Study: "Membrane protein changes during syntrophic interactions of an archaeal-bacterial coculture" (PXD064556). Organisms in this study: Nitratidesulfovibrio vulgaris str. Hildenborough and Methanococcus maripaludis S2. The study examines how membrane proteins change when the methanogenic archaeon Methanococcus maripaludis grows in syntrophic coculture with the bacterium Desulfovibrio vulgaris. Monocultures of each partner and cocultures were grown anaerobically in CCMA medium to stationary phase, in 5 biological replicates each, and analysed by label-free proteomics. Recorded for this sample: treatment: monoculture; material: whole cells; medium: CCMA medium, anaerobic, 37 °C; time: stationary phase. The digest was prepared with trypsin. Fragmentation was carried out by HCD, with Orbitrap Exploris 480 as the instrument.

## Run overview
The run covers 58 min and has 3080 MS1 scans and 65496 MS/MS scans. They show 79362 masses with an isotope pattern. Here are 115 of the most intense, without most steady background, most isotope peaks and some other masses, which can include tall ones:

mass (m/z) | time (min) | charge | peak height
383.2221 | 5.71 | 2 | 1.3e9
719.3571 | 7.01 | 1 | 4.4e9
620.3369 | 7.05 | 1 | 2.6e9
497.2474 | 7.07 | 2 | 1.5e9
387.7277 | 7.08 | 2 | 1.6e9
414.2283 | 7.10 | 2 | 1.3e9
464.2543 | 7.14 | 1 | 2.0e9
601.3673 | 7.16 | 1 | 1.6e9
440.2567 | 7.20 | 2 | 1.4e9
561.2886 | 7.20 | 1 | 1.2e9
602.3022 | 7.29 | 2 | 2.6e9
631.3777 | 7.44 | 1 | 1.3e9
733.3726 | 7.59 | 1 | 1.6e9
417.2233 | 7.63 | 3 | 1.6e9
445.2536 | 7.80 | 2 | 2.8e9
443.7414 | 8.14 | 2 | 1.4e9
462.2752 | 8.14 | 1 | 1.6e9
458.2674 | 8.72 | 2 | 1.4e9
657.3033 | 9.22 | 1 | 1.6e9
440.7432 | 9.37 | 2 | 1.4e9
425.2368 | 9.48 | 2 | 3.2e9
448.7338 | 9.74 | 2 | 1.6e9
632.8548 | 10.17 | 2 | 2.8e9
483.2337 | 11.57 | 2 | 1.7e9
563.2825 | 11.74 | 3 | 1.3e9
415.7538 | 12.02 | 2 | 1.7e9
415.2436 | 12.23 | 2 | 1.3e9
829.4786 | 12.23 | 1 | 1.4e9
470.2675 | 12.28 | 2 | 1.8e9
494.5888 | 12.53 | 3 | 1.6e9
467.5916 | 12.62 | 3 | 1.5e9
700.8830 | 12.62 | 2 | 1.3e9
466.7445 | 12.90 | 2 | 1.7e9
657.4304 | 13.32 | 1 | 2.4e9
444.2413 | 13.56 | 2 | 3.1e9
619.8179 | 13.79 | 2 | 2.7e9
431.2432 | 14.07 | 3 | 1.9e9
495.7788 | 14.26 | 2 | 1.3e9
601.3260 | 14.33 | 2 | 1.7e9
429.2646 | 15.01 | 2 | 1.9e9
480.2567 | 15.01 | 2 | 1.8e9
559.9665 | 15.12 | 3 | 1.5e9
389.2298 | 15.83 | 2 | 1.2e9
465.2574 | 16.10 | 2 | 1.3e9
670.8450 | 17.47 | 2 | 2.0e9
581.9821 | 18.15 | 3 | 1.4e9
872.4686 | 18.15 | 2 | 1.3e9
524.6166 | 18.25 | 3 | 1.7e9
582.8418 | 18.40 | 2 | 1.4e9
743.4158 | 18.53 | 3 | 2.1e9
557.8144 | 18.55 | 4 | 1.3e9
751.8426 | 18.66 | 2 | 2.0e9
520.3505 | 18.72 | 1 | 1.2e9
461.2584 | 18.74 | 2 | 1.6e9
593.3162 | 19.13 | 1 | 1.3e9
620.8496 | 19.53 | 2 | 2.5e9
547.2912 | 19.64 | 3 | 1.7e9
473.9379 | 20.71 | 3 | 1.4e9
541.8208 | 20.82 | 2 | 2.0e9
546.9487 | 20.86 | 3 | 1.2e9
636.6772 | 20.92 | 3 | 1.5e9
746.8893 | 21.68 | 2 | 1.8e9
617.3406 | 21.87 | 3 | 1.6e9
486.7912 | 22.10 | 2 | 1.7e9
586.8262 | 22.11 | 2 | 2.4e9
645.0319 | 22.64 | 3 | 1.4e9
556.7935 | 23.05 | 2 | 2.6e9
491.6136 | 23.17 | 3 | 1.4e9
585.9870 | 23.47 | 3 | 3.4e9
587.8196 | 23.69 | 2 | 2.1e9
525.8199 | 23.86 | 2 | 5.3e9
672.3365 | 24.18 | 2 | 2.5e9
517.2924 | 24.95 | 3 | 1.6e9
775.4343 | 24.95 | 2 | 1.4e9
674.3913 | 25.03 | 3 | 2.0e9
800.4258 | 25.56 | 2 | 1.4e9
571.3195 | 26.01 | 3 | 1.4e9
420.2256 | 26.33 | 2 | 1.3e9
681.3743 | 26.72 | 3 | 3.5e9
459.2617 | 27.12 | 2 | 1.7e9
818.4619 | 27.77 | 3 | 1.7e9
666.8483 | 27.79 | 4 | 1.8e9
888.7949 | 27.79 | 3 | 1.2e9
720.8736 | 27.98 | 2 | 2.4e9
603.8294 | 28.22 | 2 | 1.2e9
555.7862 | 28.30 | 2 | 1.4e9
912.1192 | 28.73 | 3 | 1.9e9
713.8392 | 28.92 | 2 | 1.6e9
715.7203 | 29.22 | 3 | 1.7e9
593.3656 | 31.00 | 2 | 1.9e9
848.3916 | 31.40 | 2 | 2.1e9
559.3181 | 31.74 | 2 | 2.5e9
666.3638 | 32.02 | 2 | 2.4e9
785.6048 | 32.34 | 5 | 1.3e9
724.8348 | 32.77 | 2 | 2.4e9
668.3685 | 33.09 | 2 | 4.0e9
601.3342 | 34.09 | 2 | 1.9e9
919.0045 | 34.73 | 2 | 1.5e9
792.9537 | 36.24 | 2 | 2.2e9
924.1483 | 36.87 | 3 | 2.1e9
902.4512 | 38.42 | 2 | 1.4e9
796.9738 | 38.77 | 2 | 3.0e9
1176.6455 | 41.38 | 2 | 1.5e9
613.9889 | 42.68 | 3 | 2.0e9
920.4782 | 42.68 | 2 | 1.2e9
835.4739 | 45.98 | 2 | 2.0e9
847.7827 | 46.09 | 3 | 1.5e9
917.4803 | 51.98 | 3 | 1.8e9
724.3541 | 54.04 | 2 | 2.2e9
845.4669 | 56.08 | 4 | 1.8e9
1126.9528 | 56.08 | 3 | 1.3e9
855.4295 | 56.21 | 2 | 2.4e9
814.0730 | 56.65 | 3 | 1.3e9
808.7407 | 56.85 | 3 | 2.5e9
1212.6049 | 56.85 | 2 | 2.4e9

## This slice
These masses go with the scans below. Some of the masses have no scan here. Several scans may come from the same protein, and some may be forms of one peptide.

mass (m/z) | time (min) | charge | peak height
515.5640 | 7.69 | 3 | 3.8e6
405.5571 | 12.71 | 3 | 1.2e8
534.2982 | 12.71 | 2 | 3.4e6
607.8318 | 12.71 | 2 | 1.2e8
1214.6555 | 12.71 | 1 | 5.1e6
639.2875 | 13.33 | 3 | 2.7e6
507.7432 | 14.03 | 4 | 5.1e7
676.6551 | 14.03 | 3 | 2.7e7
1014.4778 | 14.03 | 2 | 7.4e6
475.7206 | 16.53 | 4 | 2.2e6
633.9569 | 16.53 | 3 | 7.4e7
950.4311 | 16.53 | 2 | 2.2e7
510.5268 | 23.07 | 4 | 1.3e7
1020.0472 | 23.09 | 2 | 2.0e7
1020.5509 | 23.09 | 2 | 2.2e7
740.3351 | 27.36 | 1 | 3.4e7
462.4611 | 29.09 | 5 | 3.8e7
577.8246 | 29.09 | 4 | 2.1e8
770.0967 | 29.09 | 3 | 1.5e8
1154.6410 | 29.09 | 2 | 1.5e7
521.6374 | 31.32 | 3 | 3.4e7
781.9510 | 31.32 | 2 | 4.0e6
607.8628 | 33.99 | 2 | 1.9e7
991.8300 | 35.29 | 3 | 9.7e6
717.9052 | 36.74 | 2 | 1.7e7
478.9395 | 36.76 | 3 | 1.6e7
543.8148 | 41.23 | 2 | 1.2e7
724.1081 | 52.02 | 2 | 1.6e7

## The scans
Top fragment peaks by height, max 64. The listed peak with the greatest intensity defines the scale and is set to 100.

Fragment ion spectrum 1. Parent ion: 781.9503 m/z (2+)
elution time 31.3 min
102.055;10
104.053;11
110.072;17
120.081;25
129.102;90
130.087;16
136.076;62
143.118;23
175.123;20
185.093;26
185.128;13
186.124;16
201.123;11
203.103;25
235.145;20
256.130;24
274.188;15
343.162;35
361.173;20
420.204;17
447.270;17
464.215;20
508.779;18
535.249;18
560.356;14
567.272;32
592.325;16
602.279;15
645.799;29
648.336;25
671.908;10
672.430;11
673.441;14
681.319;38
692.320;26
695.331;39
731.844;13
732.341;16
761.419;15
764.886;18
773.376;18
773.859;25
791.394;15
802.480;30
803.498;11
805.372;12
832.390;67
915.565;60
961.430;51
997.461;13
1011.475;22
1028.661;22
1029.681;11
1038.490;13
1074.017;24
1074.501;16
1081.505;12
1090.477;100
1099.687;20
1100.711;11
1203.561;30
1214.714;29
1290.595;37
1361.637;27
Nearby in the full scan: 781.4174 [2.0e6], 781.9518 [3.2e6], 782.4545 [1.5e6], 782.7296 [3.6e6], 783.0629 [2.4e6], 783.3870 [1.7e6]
Annotation: 447.270 y4, 560.356 y5 +L, 673.441 y6 +I, 802.480 y7 +E, 915.565 y8 +L, 1099.687 y10 +AI, 1214.714 y11 +D, 671.908 y12^2 +K, 464.215 b4, 535.249 b5 +A, 648.336 b6 +I, 761.419 b7 +L, 129.102 y1-H2O, 130.087 y1-NH3, 102.055 imm. E, 136.076 imm. Y
Best match: YGKDAILEILSGRK (confidence 99%)
Source protein: Threonine--tRNA ligase (thrS, Q6M057)

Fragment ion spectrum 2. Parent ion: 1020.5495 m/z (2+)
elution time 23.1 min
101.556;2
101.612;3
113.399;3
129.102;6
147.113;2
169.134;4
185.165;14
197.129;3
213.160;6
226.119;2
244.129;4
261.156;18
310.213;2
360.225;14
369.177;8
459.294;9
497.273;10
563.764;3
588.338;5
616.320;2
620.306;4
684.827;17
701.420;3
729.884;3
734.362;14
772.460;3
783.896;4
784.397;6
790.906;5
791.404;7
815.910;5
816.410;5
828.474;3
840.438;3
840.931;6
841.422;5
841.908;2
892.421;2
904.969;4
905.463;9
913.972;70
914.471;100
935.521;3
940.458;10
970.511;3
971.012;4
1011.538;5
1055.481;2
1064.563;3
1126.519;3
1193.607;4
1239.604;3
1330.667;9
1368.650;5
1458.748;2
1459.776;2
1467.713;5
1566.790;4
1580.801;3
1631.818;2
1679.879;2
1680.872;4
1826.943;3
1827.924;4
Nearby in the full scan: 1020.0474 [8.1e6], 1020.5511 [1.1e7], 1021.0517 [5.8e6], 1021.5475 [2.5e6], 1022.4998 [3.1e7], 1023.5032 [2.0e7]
Annotation: 147.113 y1 +K, 261.156 y2 +N, 360.225 y3 +V, 459.294 y4 +V, 588.338 y5 +E, 701.420 y6 +L, 772.460 y7 +A, 935.521 y8 +Y, 1064.563 y9 +E, 1193.607 y10 +E, 1330.667 y11 +H, 729.884 y12^2 +K, 815.910 y14^2 +GD, 1826.943 y16 +PV, 913.972 y16^2, 970.511 y17^2 +I, 213.160 b2 +VI, 310.213 b3 +P, 1580.801 b14, 790.906 b14^2, 1679.879 b15 +V, 840.438 b15^2, 129.102 y1-H2O, 244.129 y2-NH3, 904.969 y16-H2O^2, 905.463 y16-NH3^2, 828.474 b8-H2O, 185.165 a2, 1011.538 p-NH3^2, 169.134 int PV-CO, 197.129 int PV, 369.177 int PVGD, 497.273 int PVGDK, 791.404 b14^2 13C, 816.410 y14^2 13C, 914.471 y16^2 13C, 971.012 y17^2 13C, 1680.872 b15 13C
Best match: VIPVGDKHEEYALEVVNK picked at isotope +1 (confidence 99%)
Source protein: Threonine--tRNA ligase (thrS, Q6M057)

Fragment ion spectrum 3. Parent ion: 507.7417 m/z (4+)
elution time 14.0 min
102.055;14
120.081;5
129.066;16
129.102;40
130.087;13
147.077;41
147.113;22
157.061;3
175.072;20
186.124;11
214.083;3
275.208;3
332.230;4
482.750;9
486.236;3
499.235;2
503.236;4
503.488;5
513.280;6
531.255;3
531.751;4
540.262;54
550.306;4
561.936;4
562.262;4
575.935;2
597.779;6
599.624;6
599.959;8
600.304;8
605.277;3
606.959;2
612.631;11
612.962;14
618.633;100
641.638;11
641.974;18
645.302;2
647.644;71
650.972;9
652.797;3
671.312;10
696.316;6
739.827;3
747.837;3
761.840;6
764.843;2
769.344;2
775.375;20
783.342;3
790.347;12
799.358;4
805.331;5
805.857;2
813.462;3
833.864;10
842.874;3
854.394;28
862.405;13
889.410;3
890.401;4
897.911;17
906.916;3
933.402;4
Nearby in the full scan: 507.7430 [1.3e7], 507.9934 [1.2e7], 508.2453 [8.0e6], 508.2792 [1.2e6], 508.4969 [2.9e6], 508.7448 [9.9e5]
Annotation: 147.113 y1 +K, 275.208 y2 +K, 332.230 y3 +G, 550.306 y5 +SM, 482.750 y8^2 +REE, 540.262 y9^2 +D, 597.779 y10^2 +D, 671.312 y11^2 +F, 561.936 y14^3 +RAD, 599.624 y15^3 +I, 618.633 y16^3 +G, 647.644 y17^3 +S, 175.072 b2 +SS, 739.827 b13^2, 783.342 b14^2 +S, 129.102 y1-H2O, 130.087 y1-NH3, 531.255 y9-H2O^2, 531.751 y9-NH3^2, 157.061 b2-H2O, 214.083 b3-H2O, 147.077 a2, 503.236 p-H2O^4, 503.488 p-NH3^4, 186.124 int GK, 102.055 imm. E, 120.081 imm. F, 599.959 y15^3 13C
Best match: SSGIRADFDDREESMGKK (confidence 99%)
Source protein: Threonine--tRNA ligase (thrS, Q6M057)

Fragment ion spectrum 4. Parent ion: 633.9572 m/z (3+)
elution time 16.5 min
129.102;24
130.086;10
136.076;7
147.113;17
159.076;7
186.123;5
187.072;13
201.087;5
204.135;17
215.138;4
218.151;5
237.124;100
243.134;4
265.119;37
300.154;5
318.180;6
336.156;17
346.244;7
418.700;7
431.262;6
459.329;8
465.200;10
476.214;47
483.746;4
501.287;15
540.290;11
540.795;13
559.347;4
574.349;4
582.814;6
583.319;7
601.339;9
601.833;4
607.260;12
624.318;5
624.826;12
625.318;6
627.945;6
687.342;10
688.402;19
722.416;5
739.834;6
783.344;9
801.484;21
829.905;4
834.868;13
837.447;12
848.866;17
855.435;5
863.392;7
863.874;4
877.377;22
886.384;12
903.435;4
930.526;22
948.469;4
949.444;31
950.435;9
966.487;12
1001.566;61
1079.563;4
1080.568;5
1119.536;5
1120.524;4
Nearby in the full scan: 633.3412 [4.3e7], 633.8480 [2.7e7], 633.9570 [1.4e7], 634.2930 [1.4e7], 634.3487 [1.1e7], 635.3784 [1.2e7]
Against scan 3, this peptide measures about 128.09 Da lighter. Recurring here: that scan's b13^2, b14^2 and y1. Shifted by that mass, divided by the ion's charge: that scan's y3 to 204.135 (y2 here), y8^2 to 418.700 (y7^2 here), y9^2 to 476.214 (y8^2 here), y11^2 to 607.260 (y10^2 here).
Annotation: 147.113 y1 +K, 204.135 y2 +G, 418.700 y7^2, 476.214 y8^2 +D, 607.260 y10^2 +FD, 863.392 y15^2, 687.342 b7, 949.444 b9 +FD, 739.834 b13^2, 783.344 b14^2 +S, 848.866 b15^2 +M, 877.377 b16^2 +G, 129.102 y1-H2O, 130.086 y1-NH3, 186.123 y2-H2O, 627.945 p-H2O^3, 950.435 p^2
Best match: SSGIRADFDDREESMGK (confidence 99%)
Source protein: Threonine--tRNA ligase (thrS, Q6M057)
Probable second peptide in the scan: TYAEINDLKAK/2 at m/z 633.34, with 218.151 y2, 265.119 b2, 336.156 b3, 346.244 y3, 459.329 y4, 465.200 b4, 688.402 y6, 801.484 y7, 930.526 y8, 1001.566 y9

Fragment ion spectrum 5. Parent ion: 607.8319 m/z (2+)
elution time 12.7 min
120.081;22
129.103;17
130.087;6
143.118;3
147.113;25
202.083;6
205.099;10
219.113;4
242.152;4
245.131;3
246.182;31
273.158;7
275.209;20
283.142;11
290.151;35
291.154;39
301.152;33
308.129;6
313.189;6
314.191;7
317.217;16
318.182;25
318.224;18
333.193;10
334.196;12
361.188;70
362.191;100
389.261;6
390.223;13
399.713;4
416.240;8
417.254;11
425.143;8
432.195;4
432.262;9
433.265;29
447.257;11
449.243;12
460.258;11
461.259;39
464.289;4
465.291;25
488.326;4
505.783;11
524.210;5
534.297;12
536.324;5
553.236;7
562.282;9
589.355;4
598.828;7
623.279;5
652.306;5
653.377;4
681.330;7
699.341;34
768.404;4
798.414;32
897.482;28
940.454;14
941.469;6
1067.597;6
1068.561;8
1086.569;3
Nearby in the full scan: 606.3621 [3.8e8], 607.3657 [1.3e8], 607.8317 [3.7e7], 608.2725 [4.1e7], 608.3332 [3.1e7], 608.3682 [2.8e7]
Annotation: 147.113 y1 +K, 275.209 y2 +K, 447.257 y4 +GD, 562.282 y5 +D, 699.341 y6 +H, 798.414 y7 +V, 399.713 y7^2, 897.482 y8 +V, 449.243 y8^2, 505.783 y9^2 +I, 1067.597 y10 +G, 534.297 y10^2, 205.099 b2 +FG, 318.182 b3 +I, 417.254 b4 +V, 653.377 b6 +VH, 768.404 b7 +D, 940.454 b9 +GD, 1068.561 b10 +K, 129.103 y1-H2O, 130.087 y1-NH3, 681.330 y6-H2O, 598.828 p-H2O^2, 301.152 int GDK, 425.143 int HDGD, 120.081 imm. F
Best match: FGIVVHDGDKK (confidence 99%)
Source protein: Threonine--tRNA ligase (thrS, Q6M057)

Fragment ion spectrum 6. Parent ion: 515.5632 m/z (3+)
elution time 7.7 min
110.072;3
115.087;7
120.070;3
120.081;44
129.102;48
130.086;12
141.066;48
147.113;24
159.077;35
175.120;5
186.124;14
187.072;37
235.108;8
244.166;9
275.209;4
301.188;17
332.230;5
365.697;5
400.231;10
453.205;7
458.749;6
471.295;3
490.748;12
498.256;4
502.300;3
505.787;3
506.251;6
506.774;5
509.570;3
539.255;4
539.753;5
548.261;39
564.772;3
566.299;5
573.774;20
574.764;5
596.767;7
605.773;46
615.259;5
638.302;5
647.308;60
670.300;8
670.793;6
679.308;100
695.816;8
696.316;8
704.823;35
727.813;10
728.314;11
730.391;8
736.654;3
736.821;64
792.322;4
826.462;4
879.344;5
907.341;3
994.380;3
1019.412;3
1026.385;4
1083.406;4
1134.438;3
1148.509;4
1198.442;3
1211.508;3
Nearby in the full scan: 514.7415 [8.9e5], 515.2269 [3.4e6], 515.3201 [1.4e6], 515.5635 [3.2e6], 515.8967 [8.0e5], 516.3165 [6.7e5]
Annotation: 147.113 y1 +K, 275.209 y2 +K, 332.230 y3 +G, 566.299 y5 +SM[Oxidation], 490.748 y8^2 +REE, 548.261 y9^2 +D, 605.773 y10^2 +D, 679.308 y11^2 +F, 453.205 y11^3, 736.821 y12^2 +D, 187.072 b2 +AD, 129.102 y1-H2O, 130.086 y1-NH3, 502.300 y5-CH4SO, 458.749 y8-CH4SO^2, 539.255 y9-H2O^2, 573.774 y10-CH4SO^2, 596.767 y10-H2O^2, 647.308 y11-CH4SO^2, 670.300 y11-H2O^2, 670.793 y11-NH3^2, 704.823 y12-CH4SO^2, 727.813 y12-H2O^2, 728.314 y12-NH3^2, 159.077 a2, 186.124 int GK, 120.081 imm. F, 539.753 y9-H2O^2 13C
Best match: ADFDDREESM[Oxidation]GKK picked at isotope +1 (confidence 99%)
Source protein: Threonine--tRNA ligase (thrS, Q6M057)

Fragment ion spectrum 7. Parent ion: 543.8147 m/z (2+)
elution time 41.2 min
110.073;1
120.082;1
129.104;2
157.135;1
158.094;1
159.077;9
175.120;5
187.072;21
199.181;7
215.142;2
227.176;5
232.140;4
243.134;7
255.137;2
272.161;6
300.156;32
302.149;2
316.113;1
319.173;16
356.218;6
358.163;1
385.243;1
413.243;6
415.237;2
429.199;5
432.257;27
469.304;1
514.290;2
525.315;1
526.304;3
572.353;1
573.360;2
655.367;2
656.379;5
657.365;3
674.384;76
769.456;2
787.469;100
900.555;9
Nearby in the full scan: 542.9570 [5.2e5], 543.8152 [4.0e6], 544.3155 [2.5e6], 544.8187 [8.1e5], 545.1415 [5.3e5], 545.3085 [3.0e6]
Annotation: 175.120 y1 +R, 232.140 y2 +G, 319.173 y3 +S, 432.257 y4 +L, 674.384 y6 +EI, 787.469 y7 +L, 900.555 y8 +I, 187.072 b2 +DA, 300.156 b3 +I, 413.243 b4 +L, 655.367 b6 +EI, 158.094 y1-NH3, 302.149 y3-NH3, 656.379 y6-H2O, 769.456 y7-H2O, 159.077 a2, 272.161 a3, 385.243 a4, 199.181 int IL-CO, 227.176 int IL, 243.134 int LE, 356.218 int ILE, 469.304 int ILEI
Best match: DAILEILSGR (confidence 99%)
Source protein: Threonine--tRNA ligase (thrS, Q6M057)

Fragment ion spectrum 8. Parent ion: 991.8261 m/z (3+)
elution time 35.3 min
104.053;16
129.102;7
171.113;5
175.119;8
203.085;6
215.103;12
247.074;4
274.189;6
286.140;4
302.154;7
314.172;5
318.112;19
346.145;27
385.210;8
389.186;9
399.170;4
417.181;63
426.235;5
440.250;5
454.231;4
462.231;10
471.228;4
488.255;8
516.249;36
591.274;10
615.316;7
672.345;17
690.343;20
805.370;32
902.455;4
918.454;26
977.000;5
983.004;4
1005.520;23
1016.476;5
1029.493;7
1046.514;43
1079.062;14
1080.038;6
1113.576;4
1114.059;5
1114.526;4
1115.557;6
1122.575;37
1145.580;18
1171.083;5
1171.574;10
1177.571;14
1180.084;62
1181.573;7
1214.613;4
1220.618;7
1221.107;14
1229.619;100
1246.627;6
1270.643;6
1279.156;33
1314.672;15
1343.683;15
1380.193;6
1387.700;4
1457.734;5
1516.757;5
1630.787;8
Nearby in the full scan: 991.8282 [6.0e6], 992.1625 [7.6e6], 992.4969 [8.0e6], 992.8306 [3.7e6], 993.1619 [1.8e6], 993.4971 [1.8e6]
Annotation: 175.119 y1 +R, 462.231 y4 +SAE, 591.274 y5 +E, 690.343 y6 +V, 805.370 y7 +D, 918.454 y8 +I, 1046.514 y9 +Q, 1145.580 y10 +V, 1246.627 y11 +T, 1343.683 y12 +P, 672.345 y12^2, 1457.734 y13 +N, 977.000 y17^2, 1005.520 y18^2 +G, 1079.062 y19^2 +F, 1122.575 y20^2 +S, 1180.084 y21^2 +D, 1229.619 y22^2 +V, 1279.156 y23^2 +V, 1314.672 y24^2 +A, 1380.193 y25^2 +M, 215.103 b2 +VD, 346.145 b3 +M, 417.181 b4 +A, 516.249 b5 +V, 615.316 b6 +V, 1177.571 b11, 1387.700 b13 +PI, 1516.757 b14 +E, 1630.787 b15 +N, 1029.493 y9-NH3, 1113.576 y20-H2O^2, 1114.059 y20-NH3^2, 1171.083 y21-H2O^2, 1171.574 y21-NH3^2, 1220.618 y22-H2O^2, 1221.107 y22-NH3^2, 1270.643 y23-NH3^2, 399.170 b4-H2O, 389.186 a4, 488.255 a5, 171.113 int AV, 203.085 int MA, 247.074 int DM, 302.154 int MAV, 314.172 int VVD, 318.112 int DMA, 385.210 int AVVD, 426.235 int PTVQ, 454.231 int PIEN, 104.053 imm. M
Best match: VDMAVVDSFGRPIENPTVQIDVESAER (confidence 99%)
Source protein: Threonine--tRNA ligase (thrS, Q6M057)

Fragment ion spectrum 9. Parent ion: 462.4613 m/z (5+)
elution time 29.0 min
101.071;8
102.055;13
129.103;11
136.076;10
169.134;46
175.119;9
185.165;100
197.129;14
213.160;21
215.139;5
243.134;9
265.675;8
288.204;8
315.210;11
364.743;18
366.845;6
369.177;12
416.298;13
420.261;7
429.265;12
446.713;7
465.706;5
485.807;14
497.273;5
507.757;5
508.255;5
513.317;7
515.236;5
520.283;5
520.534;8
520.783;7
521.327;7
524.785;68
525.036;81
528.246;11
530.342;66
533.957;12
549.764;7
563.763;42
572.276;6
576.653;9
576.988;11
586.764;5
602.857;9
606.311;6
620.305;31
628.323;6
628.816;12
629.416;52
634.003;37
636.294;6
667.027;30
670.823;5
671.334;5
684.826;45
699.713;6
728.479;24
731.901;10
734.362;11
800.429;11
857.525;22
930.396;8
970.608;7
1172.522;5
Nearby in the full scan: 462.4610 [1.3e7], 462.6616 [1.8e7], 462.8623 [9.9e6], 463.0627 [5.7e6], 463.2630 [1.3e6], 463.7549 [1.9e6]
Annotation: 175.119 y1 +R, 288.204 y2 +L, 416.298 y3 +K, 530.342 y4 +N, 265.675 y4^2, 629.416 y5 +V, 315.210 y5^2, 728.479 y6 +V, 364.743 y6^2, 857.525 y7 +E, 429.265 y7^2, 970.608 y8 +L, 485.807 y8^2, 521.327 y9^2 +A, 602.857 y10^2 +Y, 731.901 y12^2 +EE, 800.429 y13^2 +H, 533.957 y13^3, 576.653 y14^3 +K, 634.003 y16^3 +GD, 667.027 y17^3 +V, 213.160 b2 +VI, 513.317 y4-NH3, 420.261 y7-H2O^2, 185.165 a2, 169.134 int PV-CO, 197.129 int PV, 215.139 int LE-CO, 243.134 int LE, 369.177 int PVGD, 497.273 int PVGDK, 102.055 imm. E, 136.076 imm. Y, 576.988 y14^3 13C
Best match: VIPVGDKHEEYALEVVNKLR (confidence 99%)
Source protein: Threonine--tRNA ligase (thrS, Q6M057)

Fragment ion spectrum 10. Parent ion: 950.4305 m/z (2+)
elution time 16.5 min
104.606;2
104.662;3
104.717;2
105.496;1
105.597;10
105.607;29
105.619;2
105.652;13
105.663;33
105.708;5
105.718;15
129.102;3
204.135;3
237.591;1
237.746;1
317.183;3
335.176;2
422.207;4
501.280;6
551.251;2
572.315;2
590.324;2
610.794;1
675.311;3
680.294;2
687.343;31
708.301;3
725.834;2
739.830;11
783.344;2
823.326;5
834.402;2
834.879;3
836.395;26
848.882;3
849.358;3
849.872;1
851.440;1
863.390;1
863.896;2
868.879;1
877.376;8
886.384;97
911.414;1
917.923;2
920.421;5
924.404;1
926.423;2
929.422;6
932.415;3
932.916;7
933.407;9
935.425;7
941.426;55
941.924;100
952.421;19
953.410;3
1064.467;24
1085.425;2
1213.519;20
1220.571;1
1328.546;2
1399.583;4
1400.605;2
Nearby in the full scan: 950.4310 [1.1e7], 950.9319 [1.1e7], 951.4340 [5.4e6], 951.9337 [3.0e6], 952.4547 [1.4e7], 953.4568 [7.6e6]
The same neutral mass as scan 4, in a different charge state and at about the same time. The peaks in common include scan 4's b7, b13^2, b14^2, b16^2, y2 and y15^2.
Annotation: 204.135 y2 +GK, 335.176 y3 +M, 422.207 y4 +S, 551.251 y5 +E, 680.294 y6 +E, 836.395 y7 +R, 1213.519 y10 +FDD, 1328.546 y11 +D, 1399.583 y12 +A, 863.390 y15^2 +GIR, 501.280 b5, 572.315 b6 +A, 687.343 b7 +D, 1064.467 b10 +FDD, 1220.571 b11 +R, 610.794 b11^2, 675.311 b12^2 +E, 739.830 b13^2 +E, 783.344 b14^2 +S, 877.376 b16^2 +MG, 129.102 y1-H2O, 933.407 y8-H2O, 932.415 b9-NH3, 941.426 p-H2O^2, 941.924 p-NH3^2, 863.896 y15^2 13C
Best match: SSGIRADFDDREESMGK (confidence 99%)
Source protein: Threonine--tRNA ligase (thrS, Q6M057)

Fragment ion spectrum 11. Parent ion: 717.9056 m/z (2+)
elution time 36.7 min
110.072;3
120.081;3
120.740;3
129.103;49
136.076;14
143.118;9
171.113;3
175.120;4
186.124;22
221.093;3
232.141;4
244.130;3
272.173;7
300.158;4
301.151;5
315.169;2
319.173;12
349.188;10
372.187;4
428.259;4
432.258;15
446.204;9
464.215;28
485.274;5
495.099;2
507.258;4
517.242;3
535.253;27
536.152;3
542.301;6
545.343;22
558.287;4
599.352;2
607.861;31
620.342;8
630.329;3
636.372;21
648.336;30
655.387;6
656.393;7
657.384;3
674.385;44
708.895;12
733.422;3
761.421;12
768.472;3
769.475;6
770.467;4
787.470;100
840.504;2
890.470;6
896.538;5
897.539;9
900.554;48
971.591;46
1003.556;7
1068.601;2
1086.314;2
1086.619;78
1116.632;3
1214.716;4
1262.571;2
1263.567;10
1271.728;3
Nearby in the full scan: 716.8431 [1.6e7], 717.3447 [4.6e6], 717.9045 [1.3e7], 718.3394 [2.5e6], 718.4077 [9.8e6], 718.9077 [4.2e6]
Relative to scan 1, the neutral mass is about 128.09 Da lighter. The peaks in common include that scan's b4, b5, b6 and b7. Moved by the same mass: that scan's y4 to 319.173 (y3 here), y5 to 432.258 (y4 here), y6 to 545.343 (y5 here), y7 to 674.385 (y6 here), y8 to 787.470 (y7 here).
Annotation: 175.120 y1 +R, 232.141 y2 +G, 319.173 y3 +S, 432.258 y4 +L, 545.343 y5 +I, 674.385 y6 +E, 787.470 y7 +L, 900.554 y8 +I, 971.591 y9 +A, 1086.619 y10 +D, 1214.716 y11 +K, 607.861 y11^2, 1271.728 y12 +G, 636.372 y12^2, 221.093 b2 +YG, 349.188 b3 +K, 464.215 b4 +D, 535.253 b5 +A, 648.336 b6 +I, 761.421 b7 +L, 890.470 b8 +E, 1003.556 b9 +I, 1116.632 b10 +L, 1068.601 y10-H2O, 599.352 y11-NH3^2, 446.204 b4-H2O, 517.242 b5-H2O, 630.329 b6-H2O, 507.258 a5, 620.342 a6, 733.422 a7, 708.895 p-H2O^2, 186.124 int GK, 244.130 int KD, 300.158 int DAI, 301.151 int GKD, 315.169 int KDA, 372.187 int GKDA, 136.076 imm. Y
Best match: YGKDAILEILSGR (confidence 99%)
Source protein: Threonine--tRNA ligase (thrS, Q6M057)

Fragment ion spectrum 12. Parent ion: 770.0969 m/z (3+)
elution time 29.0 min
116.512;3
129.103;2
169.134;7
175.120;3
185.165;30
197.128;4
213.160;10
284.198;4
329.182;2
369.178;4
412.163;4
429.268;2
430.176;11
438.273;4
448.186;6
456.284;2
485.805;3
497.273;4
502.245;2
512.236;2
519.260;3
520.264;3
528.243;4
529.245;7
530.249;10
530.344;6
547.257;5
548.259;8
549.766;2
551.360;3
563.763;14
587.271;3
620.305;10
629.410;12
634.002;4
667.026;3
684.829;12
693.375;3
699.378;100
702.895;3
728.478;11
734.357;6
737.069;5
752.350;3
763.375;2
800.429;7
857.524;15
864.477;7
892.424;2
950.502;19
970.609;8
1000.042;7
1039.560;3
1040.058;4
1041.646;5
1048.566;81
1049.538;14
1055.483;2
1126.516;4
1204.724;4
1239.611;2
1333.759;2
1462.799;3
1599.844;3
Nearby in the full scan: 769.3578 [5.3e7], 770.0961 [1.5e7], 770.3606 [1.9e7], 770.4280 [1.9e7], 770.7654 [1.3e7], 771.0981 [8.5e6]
Same neutral mass as scan 9, at another charge and at about the same time. The peaks in common include scan 9's y5, y6, y7, y7^2, y8, y8^2, y13^2 and y17^3.
Annotation: 175.120 y1 +R, 530.344 y4 +NKL, 629.410 y5 +V, 728.478 y6 +V, 857.524 y7 +E, 429.268 y7^2, 970.609 y8 +L, 485.805 y8^2, 1041.646 y9 +A, 1204.724 y10 +Y, 1333.759 y11 +E, 1462.799 y12 +E, 1599.844 y13 +H, 800.429 y13^2, 864.477 y14^2 +K, 950.502 y16^2 +GD, 1000.042 y17^2 +V, 667.026 y17^3, 1048.566 y18^2 +P, 699.378 y18^3, 737.069 y19^3 +I, 213.160 b2 +VI, 1039.560 y18-H2O^2, 1040.058 y18-NH3^2, 185.165 a2, 169.134 int PV-CO, 197.128 int PV, 369.178 int PVGD, 497.273 int PVGDK
Best match: VIPVGDKHEEYALEVVNKLR (confidence 99%)
Source protein: Threonine--tRNA ligase (thrS, Q6M057)

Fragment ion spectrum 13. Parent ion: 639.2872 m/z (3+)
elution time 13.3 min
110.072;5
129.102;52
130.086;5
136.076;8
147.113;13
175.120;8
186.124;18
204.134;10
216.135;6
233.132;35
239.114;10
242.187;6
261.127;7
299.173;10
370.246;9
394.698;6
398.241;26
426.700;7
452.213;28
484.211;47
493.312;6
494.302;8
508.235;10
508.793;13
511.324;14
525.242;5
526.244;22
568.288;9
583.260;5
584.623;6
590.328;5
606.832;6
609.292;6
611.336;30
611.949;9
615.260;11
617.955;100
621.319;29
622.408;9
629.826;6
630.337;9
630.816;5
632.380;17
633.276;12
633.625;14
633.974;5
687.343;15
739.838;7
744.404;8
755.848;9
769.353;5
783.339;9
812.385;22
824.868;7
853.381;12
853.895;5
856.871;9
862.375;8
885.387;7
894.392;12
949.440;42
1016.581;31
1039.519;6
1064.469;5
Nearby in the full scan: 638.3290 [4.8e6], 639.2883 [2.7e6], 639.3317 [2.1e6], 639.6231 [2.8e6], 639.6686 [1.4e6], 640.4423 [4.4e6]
Against scan 4, this peptide measures about 15.99 Da heavier. Shared peaks include scan 4's b7, b9, b13^2, b14^2, y1 and y2. Shifted by that mass, divided by the ion's charge: that scan's b15^2 to 856.871, b16^2 to 885.387, y7^2 to 426.700, y8^2 to 484.211, y10^2 to 615.260.
Annotation: 147.113 y1 +K, 204.134 y2 +G, 426.700 y7^2, 484.211 y8^2 +D, 615.260 y10^2 +FD, 687.343 b7, 949.440 b9 +FD, 1064.469 b10 +D, 739.838 b13^2 +REE, 783.339 b14^2 +S, 856.871 b15^2 +M[Oxidation], 885.387 b16^2 +G, 129.102 y1-H2O, 130.086 y1-NH3, 186.124 y2-H2O, 394.698 y7-CH4SO^2, 452.213 y8-CH4SO^2, 583.260 y10-CH4SO^2, 617.955 p-CH4SO^3, 633.276 p-H2O^3
Best match: SSGIRADFDDREESM[Oxidation]GK (confidence 90%)
Source protein: Threonine--tRNA ligase (thrS, Q6M057)

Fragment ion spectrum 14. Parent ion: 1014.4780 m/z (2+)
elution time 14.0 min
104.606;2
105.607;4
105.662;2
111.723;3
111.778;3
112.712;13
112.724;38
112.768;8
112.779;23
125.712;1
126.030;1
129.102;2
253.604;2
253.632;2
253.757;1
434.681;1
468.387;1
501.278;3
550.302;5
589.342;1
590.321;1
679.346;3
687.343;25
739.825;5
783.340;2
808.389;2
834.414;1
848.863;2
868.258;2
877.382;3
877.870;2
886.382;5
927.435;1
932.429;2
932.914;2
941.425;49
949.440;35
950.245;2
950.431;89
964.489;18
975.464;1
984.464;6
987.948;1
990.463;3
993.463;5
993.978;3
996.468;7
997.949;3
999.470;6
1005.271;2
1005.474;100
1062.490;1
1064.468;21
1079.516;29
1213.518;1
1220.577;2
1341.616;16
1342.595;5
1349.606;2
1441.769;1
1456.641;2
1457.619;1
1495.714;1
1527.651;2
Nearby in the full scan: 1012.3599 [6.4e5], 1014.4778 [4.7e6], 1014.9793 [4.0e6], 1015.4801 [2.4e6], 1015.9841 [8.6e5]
The same neutral mass as scan 3, at another charge and at about the same time. The peaks in common include scan 3's b13^2, b14^2 and y5.
Annotation: 550.302 y5, 679.346 y6 +E, 808.389 y7 +E, 964.489 y8 +R, 1079.516 y9 +D, 1341.616 y11 +FD, 1456.641 y12 +D, 927.435 y16^2, 501.278 b5, 687.343 b7 +AD, 834.414 b8 +F, 949.440 b9 +D, 1064.468 b10 +D, 1220.577 b11 +R, 1349.606 b12 +E, 739.825 b13^2 +E, 783.340 b14^2 +S, 848.863 b15^2 +M, 877.382 b16^2 +G, 941.425 b17^2 +K, 129.102 y1-H2O, 1062.490 y9-NH3, 932.914 b17-NH3^2, 1005.474 p-H2O^2
Best match: SSGIRADFDDREESMGKK (confidence 99%)
Source protein: Threonine--tRNA ligase (thrS, Q6M057)

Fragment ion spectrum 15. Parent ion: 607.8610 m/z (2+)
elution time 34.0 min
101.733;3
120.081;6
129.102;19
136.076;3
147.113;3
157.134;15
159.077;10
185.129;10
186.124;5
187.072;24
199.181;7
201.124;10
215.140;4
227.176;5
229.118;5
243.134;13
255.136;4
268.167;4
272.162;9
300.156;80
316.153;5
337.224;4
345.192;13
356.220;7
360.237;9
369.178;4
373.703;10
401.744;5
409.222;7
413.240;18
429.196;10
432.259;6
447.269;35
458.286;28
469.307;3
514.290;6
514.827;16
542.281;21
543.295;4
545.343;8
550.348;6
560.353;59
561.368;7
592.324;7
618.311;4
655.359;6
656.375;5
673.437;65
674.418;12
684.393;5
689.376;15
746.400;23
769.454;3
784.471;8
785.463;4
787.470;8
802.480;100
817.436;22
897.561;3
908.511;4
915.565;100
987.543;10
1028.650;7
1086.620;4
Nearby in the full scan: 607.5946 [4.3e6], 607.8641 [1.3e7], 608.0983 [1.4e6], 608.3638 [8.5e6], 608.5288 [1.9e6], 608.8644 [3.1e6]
Compared with scan 7, the neutral mass is about 128.09 Da heavier. Shared peaks include scan 7's b2, b3 and b4. Moved by the same mass: scan 7's y2 to 360.237 (y3 here), y3 to 447.269 (y4 here), y4 to 560.353 (y5 here), y6 to 802.480 (y7 here), y7 to 915.565 (y8 here).
Annotation: 147.113 y1 +K, 360.237 y3 +GR, 447.269 y4 +S, 560.353 y5 +L, 673.437 y6 +I, 337.224 y6^2, 802.480 y7 +E, 401.744 y7^2, 915.565 y8 +L, 458.286 y8^2, 1028.650 y9 +I, 514.827 y9^2, 550.348 y10^2 +A, 187.072 b2 +DA, 300.156 b3 +I, 413.240 b4 +L, 542.281 b5 +E, 129.102 y1-H2O, 784.471 y7-H2O, 897.561 y8-H2O, 159.077 a2, 272.162 a3, 514.290 a5, 157.134 int AI-CO, 185.129 int AI, 199.181 int IL-CO, 201.124 int LS, 215.140 int LE-CO, 227.176 int IL, 243.134 int LE, 356.220 int ILE, 469.307 int ILEI
Best match: DAILEILSGRK (confidence 99%)
Source protein: Threonine--tRNA ligase (thrS, Q6M057)

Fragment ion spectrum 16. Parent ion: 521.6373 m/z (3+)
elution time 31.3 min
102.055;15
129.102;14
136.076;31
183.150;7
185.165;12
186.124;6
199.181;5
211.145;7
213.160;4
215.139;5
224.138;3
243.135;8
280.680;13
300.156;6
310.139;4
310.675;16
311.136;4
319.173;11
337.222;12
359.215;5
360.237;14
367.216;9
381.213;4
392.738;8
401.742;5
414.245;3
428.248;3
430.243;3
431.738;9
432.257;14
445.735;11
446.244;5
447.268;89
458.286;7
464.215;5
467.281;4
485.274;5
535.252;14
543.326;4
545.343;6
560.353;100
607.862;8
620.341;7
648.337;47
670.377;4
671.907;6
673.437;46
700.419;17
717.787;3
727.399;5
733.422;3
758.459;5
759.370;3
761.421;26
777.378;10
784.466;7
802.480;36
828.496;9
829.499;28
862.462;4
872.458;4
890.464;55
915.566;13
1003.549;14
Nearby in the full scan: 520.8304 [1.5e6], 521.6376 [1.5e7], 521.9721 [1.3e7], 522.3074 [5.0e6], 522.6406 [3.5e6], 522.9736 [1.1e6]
The same neutral mass as scan 1, in a different charge state and at about the same time. Recurring here: scan 1's b6, b7, y4, y5, y6, y7, y8 and y12^2.
Annotation: 360.237 y3 +GRK, 447.268 y4 +S, 224.138 y4^2, 560.353 y5 +L, 280.680 y5^2, 673.437 y6 +I, 337.222 y6^2, 802.480 y7 +E, 401.742 y7^2, 915.566 y8 +L, 458.286 y8^2, 607.862 y11^2 +DAI, 671.907 y12^2 +K, 700.419 y13^2 +G, 467.281 y13^3, 464.215 b4, 535.252 b5 +A, 648.337 b6 +I, 761.421 b7 +L, 381.213 b7^2, 890.464 b8 +E, 445.735 b8^2, 1003.549 b9 +I, 129.102 y1-H2O, 430.243 y4-NH3, 543.326 y5-NH3, 784.466 y7-H2O, 392.738 y7-H2O^2, 872.458 b8-H2O, 620.341 a6, 733.422 a7, 186.124 int GK, 215.139 int LE-CO, 243.135 int LE, 300.156 int DAI, 414.245 int LSGR, 428.248 int KDAI, 102.055 imm. E, 136.076 imm. Y
Best match: YGKDAILEILSGRK (confidence 99%)
Source protein: Threonine--tRNA ligase (thrS, Q6M057)

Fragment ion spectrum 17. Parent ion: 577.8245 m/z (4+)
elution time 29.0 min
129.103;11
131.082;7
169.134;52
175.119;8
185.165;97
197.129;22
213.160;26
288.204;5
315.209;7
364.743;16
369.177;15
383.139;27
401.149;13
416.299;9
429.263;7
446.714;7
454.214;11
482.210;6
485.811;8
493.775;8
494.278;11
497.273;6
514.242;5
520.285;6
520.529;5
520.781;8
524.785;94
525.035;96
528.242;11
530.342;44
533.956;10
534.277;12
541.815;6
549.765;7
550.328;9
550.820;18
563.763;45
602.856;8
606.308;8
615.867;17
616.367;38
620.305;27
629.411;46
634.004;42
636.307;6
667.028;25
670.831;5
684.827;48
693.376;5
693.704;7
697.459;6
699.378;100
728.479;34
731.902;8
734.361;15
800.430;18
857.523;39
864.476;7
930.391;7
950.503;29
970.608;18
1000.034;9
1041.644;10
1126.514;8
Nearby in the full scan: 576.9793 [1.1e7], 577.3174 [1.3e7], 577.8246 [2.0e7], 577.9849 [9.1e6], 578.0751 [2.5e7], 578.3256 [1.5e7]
Same neutral mass as scan 12, at another charge and at about the same time. The peaks in common include that scan's y8^2, y9, y13^2, y14^2, y16^2, y17^2, y17^3 and y18^3.
Annotation: 175.119 y1 +R, 288.204 y2 +L, 416.299 y3 +K, 530.342 y4 +N, 629.411 y5 +V, 315.209 y5^2, 728.479 y6 +V, 364.743 y6^2, 857.523 y7 +E, 429.263 y7^2, 970.608 y8 +L, 485.811 y8^2, 1041.644 y9 +A, 602.856 y10^2 +Y, 731.902 y12^2 +EE, 800.430 y13^2 +H, 533.956 y13^3, 864.476 y14^2 +K, 950.503 y16^2 +GD, 634.004 y16^3, 1000.034 y17^2 +V, 667.028 y17^3, 699.378 y18^3 +P, 524.785 y18^4, 213.160 b2 +VI, 185.165 a2, 169.134 int PV-CO, 197.129 int PV, 369.177 int PVGD, 497.273 int PVGDK, 525.035 y18^4 13C
Best match: VIPVGDKHEEYALEVVNKLR (confidence 99%)
Source protein: Threonine--tRNA ligase (thrS, Q6M057)

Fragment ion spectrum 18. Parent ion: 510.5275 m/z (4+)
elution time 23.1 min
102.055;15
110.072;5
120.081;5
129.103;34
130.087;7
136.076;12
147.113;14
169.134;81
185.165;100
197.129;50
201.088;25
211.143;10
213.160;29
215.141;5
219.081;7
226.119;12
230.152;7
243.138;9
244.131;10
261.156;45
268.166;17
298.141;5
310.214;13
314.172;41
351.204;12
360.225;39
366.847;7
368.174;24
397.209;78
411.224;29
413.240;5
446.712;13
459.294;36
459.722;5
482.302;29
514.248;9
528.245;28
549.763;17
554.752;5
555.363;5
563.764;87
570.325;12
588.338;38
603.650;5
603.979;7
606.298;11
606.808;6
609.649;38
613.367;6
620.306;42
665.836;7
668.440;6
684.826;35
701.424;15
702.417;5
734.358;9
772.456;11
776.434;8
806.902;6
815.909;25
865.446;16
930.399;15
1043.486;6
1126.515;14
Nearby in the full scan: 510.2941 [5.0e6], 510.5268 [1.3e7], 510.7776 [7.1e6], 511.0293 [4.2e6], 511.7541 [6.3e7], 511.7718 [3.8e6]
Compared with scan 12, the neutral mass is about 269.19 Da lighter. The peaks in common include scan 12's b2. Moved by the same mass: scan 12's y4 to 261.156 (y2 here), y5 to 360.225 (y3 here), y6 to 459.294 (y4 here), y7 to 588.338 (y5 here), y8 to 701.424 (y6 here).
Annotation: 147.113 y1 +K, 261.156 y2 +N, 360.225 y3 +V, 459.294 y4 +V, 230.152 y4^2, 588.338 y5 +E, 701.424 y6 +L, 772.456 y7 +A, 665.836 y11^2, 815.909 y14^2 +GDK, 865.446 y15^2 +V, 609.649 y16^3 +P, 213.160 b2 +VI, 310.214 b3 +P, 129.103 y1-H2O, 130.087 y1-NH3, 244.131 y2-NH3, 570.325 y5-H2O, 806.902 y14-H2O^2, 185.165 a2, 314.172 int ALE, 413.240 int ALEV, 102.055 imm. E, 110.072 imm. H, 136.076 imm. Y
Best match: VIPVGDKHEEYALEVVNK (confidence 99%)
Source protein: Threonine--tRNA ligase (thrS, Q6M057)

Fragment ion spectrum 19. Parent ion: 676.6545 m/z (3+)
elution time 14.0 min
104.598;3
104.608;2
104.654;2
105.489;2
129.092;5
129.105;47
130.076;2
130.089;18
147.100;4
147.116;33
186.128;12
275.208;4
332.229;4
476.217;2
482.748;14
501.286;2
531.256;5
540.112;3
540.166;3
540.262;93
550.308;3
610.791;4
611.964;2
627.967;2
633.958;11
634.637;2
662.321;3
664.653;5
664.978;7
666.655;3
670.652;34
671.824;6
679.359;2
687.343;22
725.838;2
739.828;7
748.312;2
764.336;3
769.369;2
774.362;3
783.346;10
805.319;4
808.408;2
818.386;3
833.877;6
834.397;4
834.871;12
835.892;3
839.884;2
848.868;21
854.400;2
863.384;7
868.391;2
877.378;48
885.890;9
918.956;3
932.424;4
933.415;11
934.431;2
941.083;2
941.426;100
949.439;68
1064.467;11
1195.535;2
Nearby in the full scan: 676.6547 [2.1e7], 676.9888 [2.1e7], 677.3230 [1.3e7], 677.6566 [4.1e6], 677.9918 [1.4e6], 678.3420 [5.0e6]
Same neutral mass as scan 14, at another charge and at about the same time. The peaks in common include scan 14's b9, b10, b13^2, b14^2, b15^2, b16^2, b17^2 and y5.
Annotation: 275.208 y2 +KK, 332.229 y3 +G, 550.308 y5 +SM, 482.748 y8^2 +REE, 540.262 y9^2 +D, 764.336 y13^2, 687.343 b7, 949.439 b9 +FD, 1064.467 b10 +D, 610.791 b11^2 +R, 739.828 b13^2 +EE, 783.346 b14^2 +S, 848.868 b15^2 +M, 877.378 b16^2 +G, 941.426 b17^2 +K, 662.321 y6-NH3, 531.256 y9-H2O^2, 833.877 y14-NH3^2, 670.652 p-H2O^3
Best match: SSGIRADFDDREESMGKK (confidence 99%)
Source protein: Threonine--tRNA ligase (thrS, Q6M057)

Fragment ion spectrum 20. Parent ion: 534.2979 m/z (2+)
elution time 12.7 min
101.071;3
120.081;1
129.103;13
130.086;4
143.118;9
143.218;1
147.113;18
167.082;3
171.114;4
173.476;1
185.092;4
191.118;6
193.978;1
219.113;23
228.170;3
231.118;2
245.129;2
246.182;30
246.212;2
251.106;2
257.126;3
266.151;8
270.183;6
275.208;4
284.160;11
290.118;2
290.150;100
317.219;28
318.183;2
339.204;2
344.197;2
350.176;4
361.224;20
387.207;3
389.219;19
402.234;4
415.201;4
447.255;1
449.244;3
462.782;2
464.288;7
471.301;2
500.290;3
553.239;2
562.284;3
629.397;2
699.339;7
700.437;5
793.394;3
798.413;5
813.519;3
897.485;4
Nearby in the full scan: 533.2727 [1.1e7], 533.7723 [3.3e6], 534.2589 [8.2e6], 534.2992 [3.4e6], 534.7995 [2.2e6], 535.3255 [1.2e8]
Against scan 5, this peptide measures about 147.07 Da lighter. The two peak together, so the shorter may have broken off the longer in the ion source. Shared peaks include scan 5's y1, y2, y4, y5, y6, y7, y8 and y8^2. Shifted by that mass: that scan's b3 to 171.114 (b2 here), b4 to 270.183 (b3 here), b9 to 793.394 (b8 here).
Annotation: 147.113 y1 +K, 275.208 y2 +K, 447.255 y4 +GD, 562.284 y5 +D, 699.339 y6 +H, 350.176 y6^2, 798.413 y7 +V, 897.485 y8 +V, 449.244 y8^2, 171.114 b2 +GI, 270.183 b3 +V, 793.394 b8, 129.103 y1-H2O, 130.086 y1-NH3, 143.118 a2
Best match: GIVVHDGDKK (confidence 99%)
Source protein: Threonine--tRNA ligase (thrS, Q6M057)

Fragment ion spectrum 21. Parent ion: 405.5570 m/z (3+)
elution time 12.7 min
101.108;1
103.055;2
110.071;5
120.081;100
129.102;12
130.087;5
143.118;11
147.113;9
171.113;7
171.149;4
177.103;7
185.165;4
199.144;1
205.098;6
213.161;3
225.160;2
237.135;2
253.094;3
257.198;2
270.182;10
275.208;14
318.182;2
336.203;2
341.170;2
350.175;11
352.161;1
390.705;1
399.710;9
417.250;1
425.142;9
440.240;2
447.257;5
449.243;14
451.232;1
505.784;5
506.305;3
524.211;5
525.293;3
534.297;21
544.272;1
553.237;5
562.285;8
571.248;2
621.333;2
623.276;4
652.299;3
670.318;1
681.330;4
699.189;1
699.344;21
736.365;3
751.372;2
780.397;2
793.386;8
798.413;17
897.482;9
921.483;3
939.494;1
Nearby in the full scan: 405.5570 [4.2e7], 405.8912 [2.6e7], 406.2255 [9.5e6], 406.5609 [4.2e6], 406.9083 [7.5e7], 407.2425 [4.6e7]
The same neutral mass as scan 5, in a different charge state and at about the same time. Recurring here: that scan's y5, y6, y7, y7^2, y8, y8^2, y9^2 and y10^2.
Annotation: 147.113 y1 +K, 275.208 y2 +K, 447.257 y4 +GD, 562.285 y5 +D, 699.344 y6 +H, 350.175 y6^2, 798.413 y7 +V, 399.710 y7^2, 897.482 y8 +V, 449.243 y8^2, 505.784 y9^2 +I, 534.297 y10^2 +G, 205.098 b2 +FG, 318.182 b3 +I, 417.250 b4 +V, 129.102 y1-H2O, 130.087 y1-NH3, 257.198 y2-H2O, 544.272 y5-H2O, 681.330 y6-H2O, 341.170 y6-H2O^2, 780.397 y7-H2O, 390.705 y7-H2O^2, 440.240 y8-H2O^2, 525.293 y10-H2O^2, 177.103 a2, 143.118 int GI-CO, 171.113 int GI, 171.149 int VV-CO, 185.165 int IV-CO, 199.144 int VV, 213.161 int IV, 237.135 int VH, 253.094 int HD, 270.182 int GIV, 336.203 int VVH, 352.161 int VHD, 425.142 int HDGD, 451.232 int VVHD, 101.108 imm. K, 110.071 imm. H, 120.081 imm. F
Best match: FGIVVHDGDKK (confidence 99%)
Source protein: Threonine--tRNA ligase (thrS, Q6M057)

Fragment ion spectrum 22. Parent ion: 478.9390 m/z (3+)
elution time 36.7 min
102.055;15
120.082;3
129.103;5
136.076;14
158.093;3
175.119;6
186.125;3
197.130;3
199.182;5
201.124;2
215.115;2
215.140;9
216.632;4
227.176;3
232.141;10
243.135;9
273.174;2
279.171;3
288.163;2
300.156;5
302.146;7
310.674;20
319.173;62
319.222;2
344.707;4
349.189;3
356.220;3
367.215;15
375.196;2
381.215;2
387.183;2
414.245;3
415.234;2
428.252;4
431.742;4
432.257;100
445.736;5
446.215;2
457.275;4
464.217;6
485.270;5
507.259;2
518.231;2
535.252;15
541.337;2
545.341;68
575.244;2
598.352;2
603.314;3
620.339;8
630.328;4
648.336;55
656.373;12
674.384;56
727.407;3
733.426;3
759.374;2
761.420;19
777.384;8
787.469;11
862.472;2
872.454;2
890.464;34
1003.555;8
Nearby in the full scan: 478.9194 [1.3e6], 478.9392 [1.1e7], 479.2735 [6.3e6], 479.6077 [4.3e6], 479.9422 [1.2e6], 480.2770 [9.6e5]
The same neutral mass as scan 11, at another charge and at about the same time. The peaks in common include that scan's b9, y1, y2, y3, y4, y5, y6 and y7.
Annotation: 175.119 y1 +R, 232.141 y2 +G, 319.173 y3 +S, 432.257 y4 +L, 216.632 y4^2, 545.341 y5 +I, 273.174 y5^2, 674.384 y6 +E, 787.469 y7 +L, 349.189 b3 +YGK, 464.217 b4 +D, 535.252 b5 +A, 648.336 b6 +I, 761.420 b7 +L, 381.215 b7^2, 890.464 b8 +E, 445.736 b8^2, 1003.555 b9 +I, 158.093 y1-NH3, 215.115 y2-NH3, 302.146 y3-NH3, 414.245 y4-H2O, 415.234 y4-NH3, 656.373 y6-H2O, 518.231 b5-NH3, 630.328 b6-H2O, 872.454 b8-H2O, 507.259 a5, 620.339 a6, 733.426 a7, 862.472 a8, 186.125 int GK, 199.182 int IL-CO, 201.124 int LS, 215.140 int LE-CO, 227.176 int IL, 243.135 int LE, 300.156 int DAI, 356.220 int ILE, 428.252 int KDAI, 102.055 imm. E, 136.076 imm. Y
Best match: YGKDAILEILSGR (confidence 99%)
Source protein: Threonine--tRNA ligase (thrS, Q6M057)

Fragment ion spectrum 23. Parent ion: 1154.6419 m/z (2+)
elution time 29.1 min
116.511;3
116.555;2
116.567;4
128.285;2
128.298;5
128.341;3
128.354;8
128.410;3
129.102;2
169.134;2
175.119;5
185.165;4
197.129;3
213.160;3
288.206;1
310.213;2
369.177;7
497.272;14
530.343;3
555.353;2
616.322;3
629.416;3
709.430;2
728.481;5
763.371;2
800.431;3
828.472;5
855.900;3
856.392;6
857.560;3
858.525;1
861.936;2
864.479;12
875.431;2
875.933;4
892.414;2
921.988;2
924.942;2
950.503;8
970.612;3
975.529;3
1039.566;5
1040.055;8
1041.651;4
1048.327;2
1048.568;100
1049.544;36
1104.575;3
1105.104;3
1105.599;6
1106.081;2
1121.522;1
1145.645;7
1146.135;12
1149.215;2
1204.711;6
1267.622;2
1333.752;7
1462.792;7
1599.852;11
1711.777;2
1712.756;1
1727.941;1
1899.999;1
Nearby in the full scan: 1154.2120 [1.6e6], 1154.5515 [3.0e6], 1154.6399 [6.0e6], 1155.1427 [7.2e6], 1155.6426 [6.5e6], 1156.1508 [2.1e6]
Same neutral mass as scan 17, in a different charge state and at about the same time. Shared peaks include that scan's y4, y5, y6, y8, y9, y13^2, y14^2 and y16^2.
Annotation: 175.119 y1 +R, 288.206 y2 +L, 530.343 y4 +NK, 629.416 y5 +V, 728.481 y6 +V, 970.612 y8 +LE, 1041.651 y9 +A, 1204.711 y10 +Y, 1333.752 y11 +E, 1462.792 y12 +E, 1599.852 y13 +H, 800.431 y13^2, 1727.941 y14 +K, 864.479 y14^2, 921.988 y15^2 +D, 1899.999 y16 +G, 950.503 y16^2, 1048.568 y18^2 +PV, 1105.104 y19^2 +I, 213.160 b2 +VI, 310.213 b3 +P, 709.430 b7, 975.529 b9 +HE, 1104.575 b10 +E, 1267.622 b11 +Y, 1039.566 y18-H2O^2, 1040.055 y18-NH3^2, 828.472 b8-H2O, 185.165 a2, 1145.645 p-H2O^2, 1146.135 p-NH3^2, 169.134 int PV-CO, 197.129 int PV, 369.177 int PVGD, 497.272 int PVGDK, 1105.599 y19^2 13C
Best match: VIPVGDKHEEYALEVVNKLR (confidence 99%)
Source protein: Threonine--tRNA ligase (thrS, Q6M057)

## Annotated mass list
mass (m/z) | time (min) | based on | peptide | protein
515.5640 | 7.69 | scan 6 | ADFDDREESM[Oxidation]GKK picked at isotope +1 | thrS
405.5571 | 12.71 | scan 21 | FGIVVHDGDKK | thrS
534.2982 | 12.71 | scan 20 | GIVVHDGDKK | thrS
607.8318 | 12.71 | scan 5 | FGIVVHDGDKK | thrS
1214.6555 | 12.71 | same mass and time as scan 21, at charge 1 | FGIVVHDGDKK | thrS
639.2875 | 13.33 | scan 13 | SSGIRADFDDREESM[Oxidation]GK | thrS
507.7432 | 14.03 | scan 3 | SSGIRADFDDREESMGKK | thrS
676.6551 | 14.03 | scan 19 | SSGIRADFDDREESMGKK | thrS
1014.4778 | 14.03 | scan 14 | SSGIRADFDDREESMGKK | thrS
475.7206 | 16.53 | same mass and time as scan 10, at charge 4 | SSGIRADFDDREESMGK | thrS
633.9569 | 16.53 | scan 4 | SSGIRADFDDREESMGK | thrS
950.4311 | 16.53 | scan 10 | SSGIRADFDDREESMGK | thrS
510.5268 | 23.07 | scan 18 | VIPVGDKHEEYALEVVNK | thrS
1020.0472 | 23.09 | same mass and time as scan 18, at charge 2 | VIPVGDKHEEYALEVVNK | thrS
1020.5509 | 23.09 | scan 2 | VIPVGDKHEEYALEVVNK picked at isotope +1 | thrS
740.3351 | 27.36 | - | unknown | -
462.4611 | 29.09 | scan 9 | VIPVGDKHEEYALEVVNKLR | thrS
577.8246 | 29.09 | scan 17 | VIPVGDKHEEYALEVVNKLR | thrS
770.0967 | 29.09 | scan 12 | VIPVGDKHEEYALEVVNKLR | thrS
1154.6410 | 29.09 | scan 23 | VIPVGDKHEEYALEVVNKLR | thrS
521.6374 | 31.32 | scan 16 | YGKDAILEILSGRK | thrS
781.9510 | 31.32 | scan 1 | YGKDAILEILSGRK | thrS
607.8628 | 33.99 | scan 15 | DAILEILSGRK | thrS
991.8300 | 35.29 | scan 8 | VDMAVVDSFGRPIENPTVQIDVESAER | thrS
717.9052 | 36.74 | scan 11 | YGKDAILEILSGR | thrS
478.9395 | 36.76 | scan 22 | YGKDAILEILSGR | thrS
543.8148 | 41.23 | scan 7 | DAILEILSGR | thrS
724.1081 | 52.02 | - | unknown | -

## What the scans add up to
- Scans 1, 2, 3, 4, 5, 6, 7, 8, 9, 10, 11, 12, 13, 14, 15, 16, 17, 18, 19, 20, 21, 22 and 23: 12 peptides of Threonine--tRNA ligase (thrS, Q6M057). These scans cover residues 403-416, 423-460 and 508-545 of its 622 residues.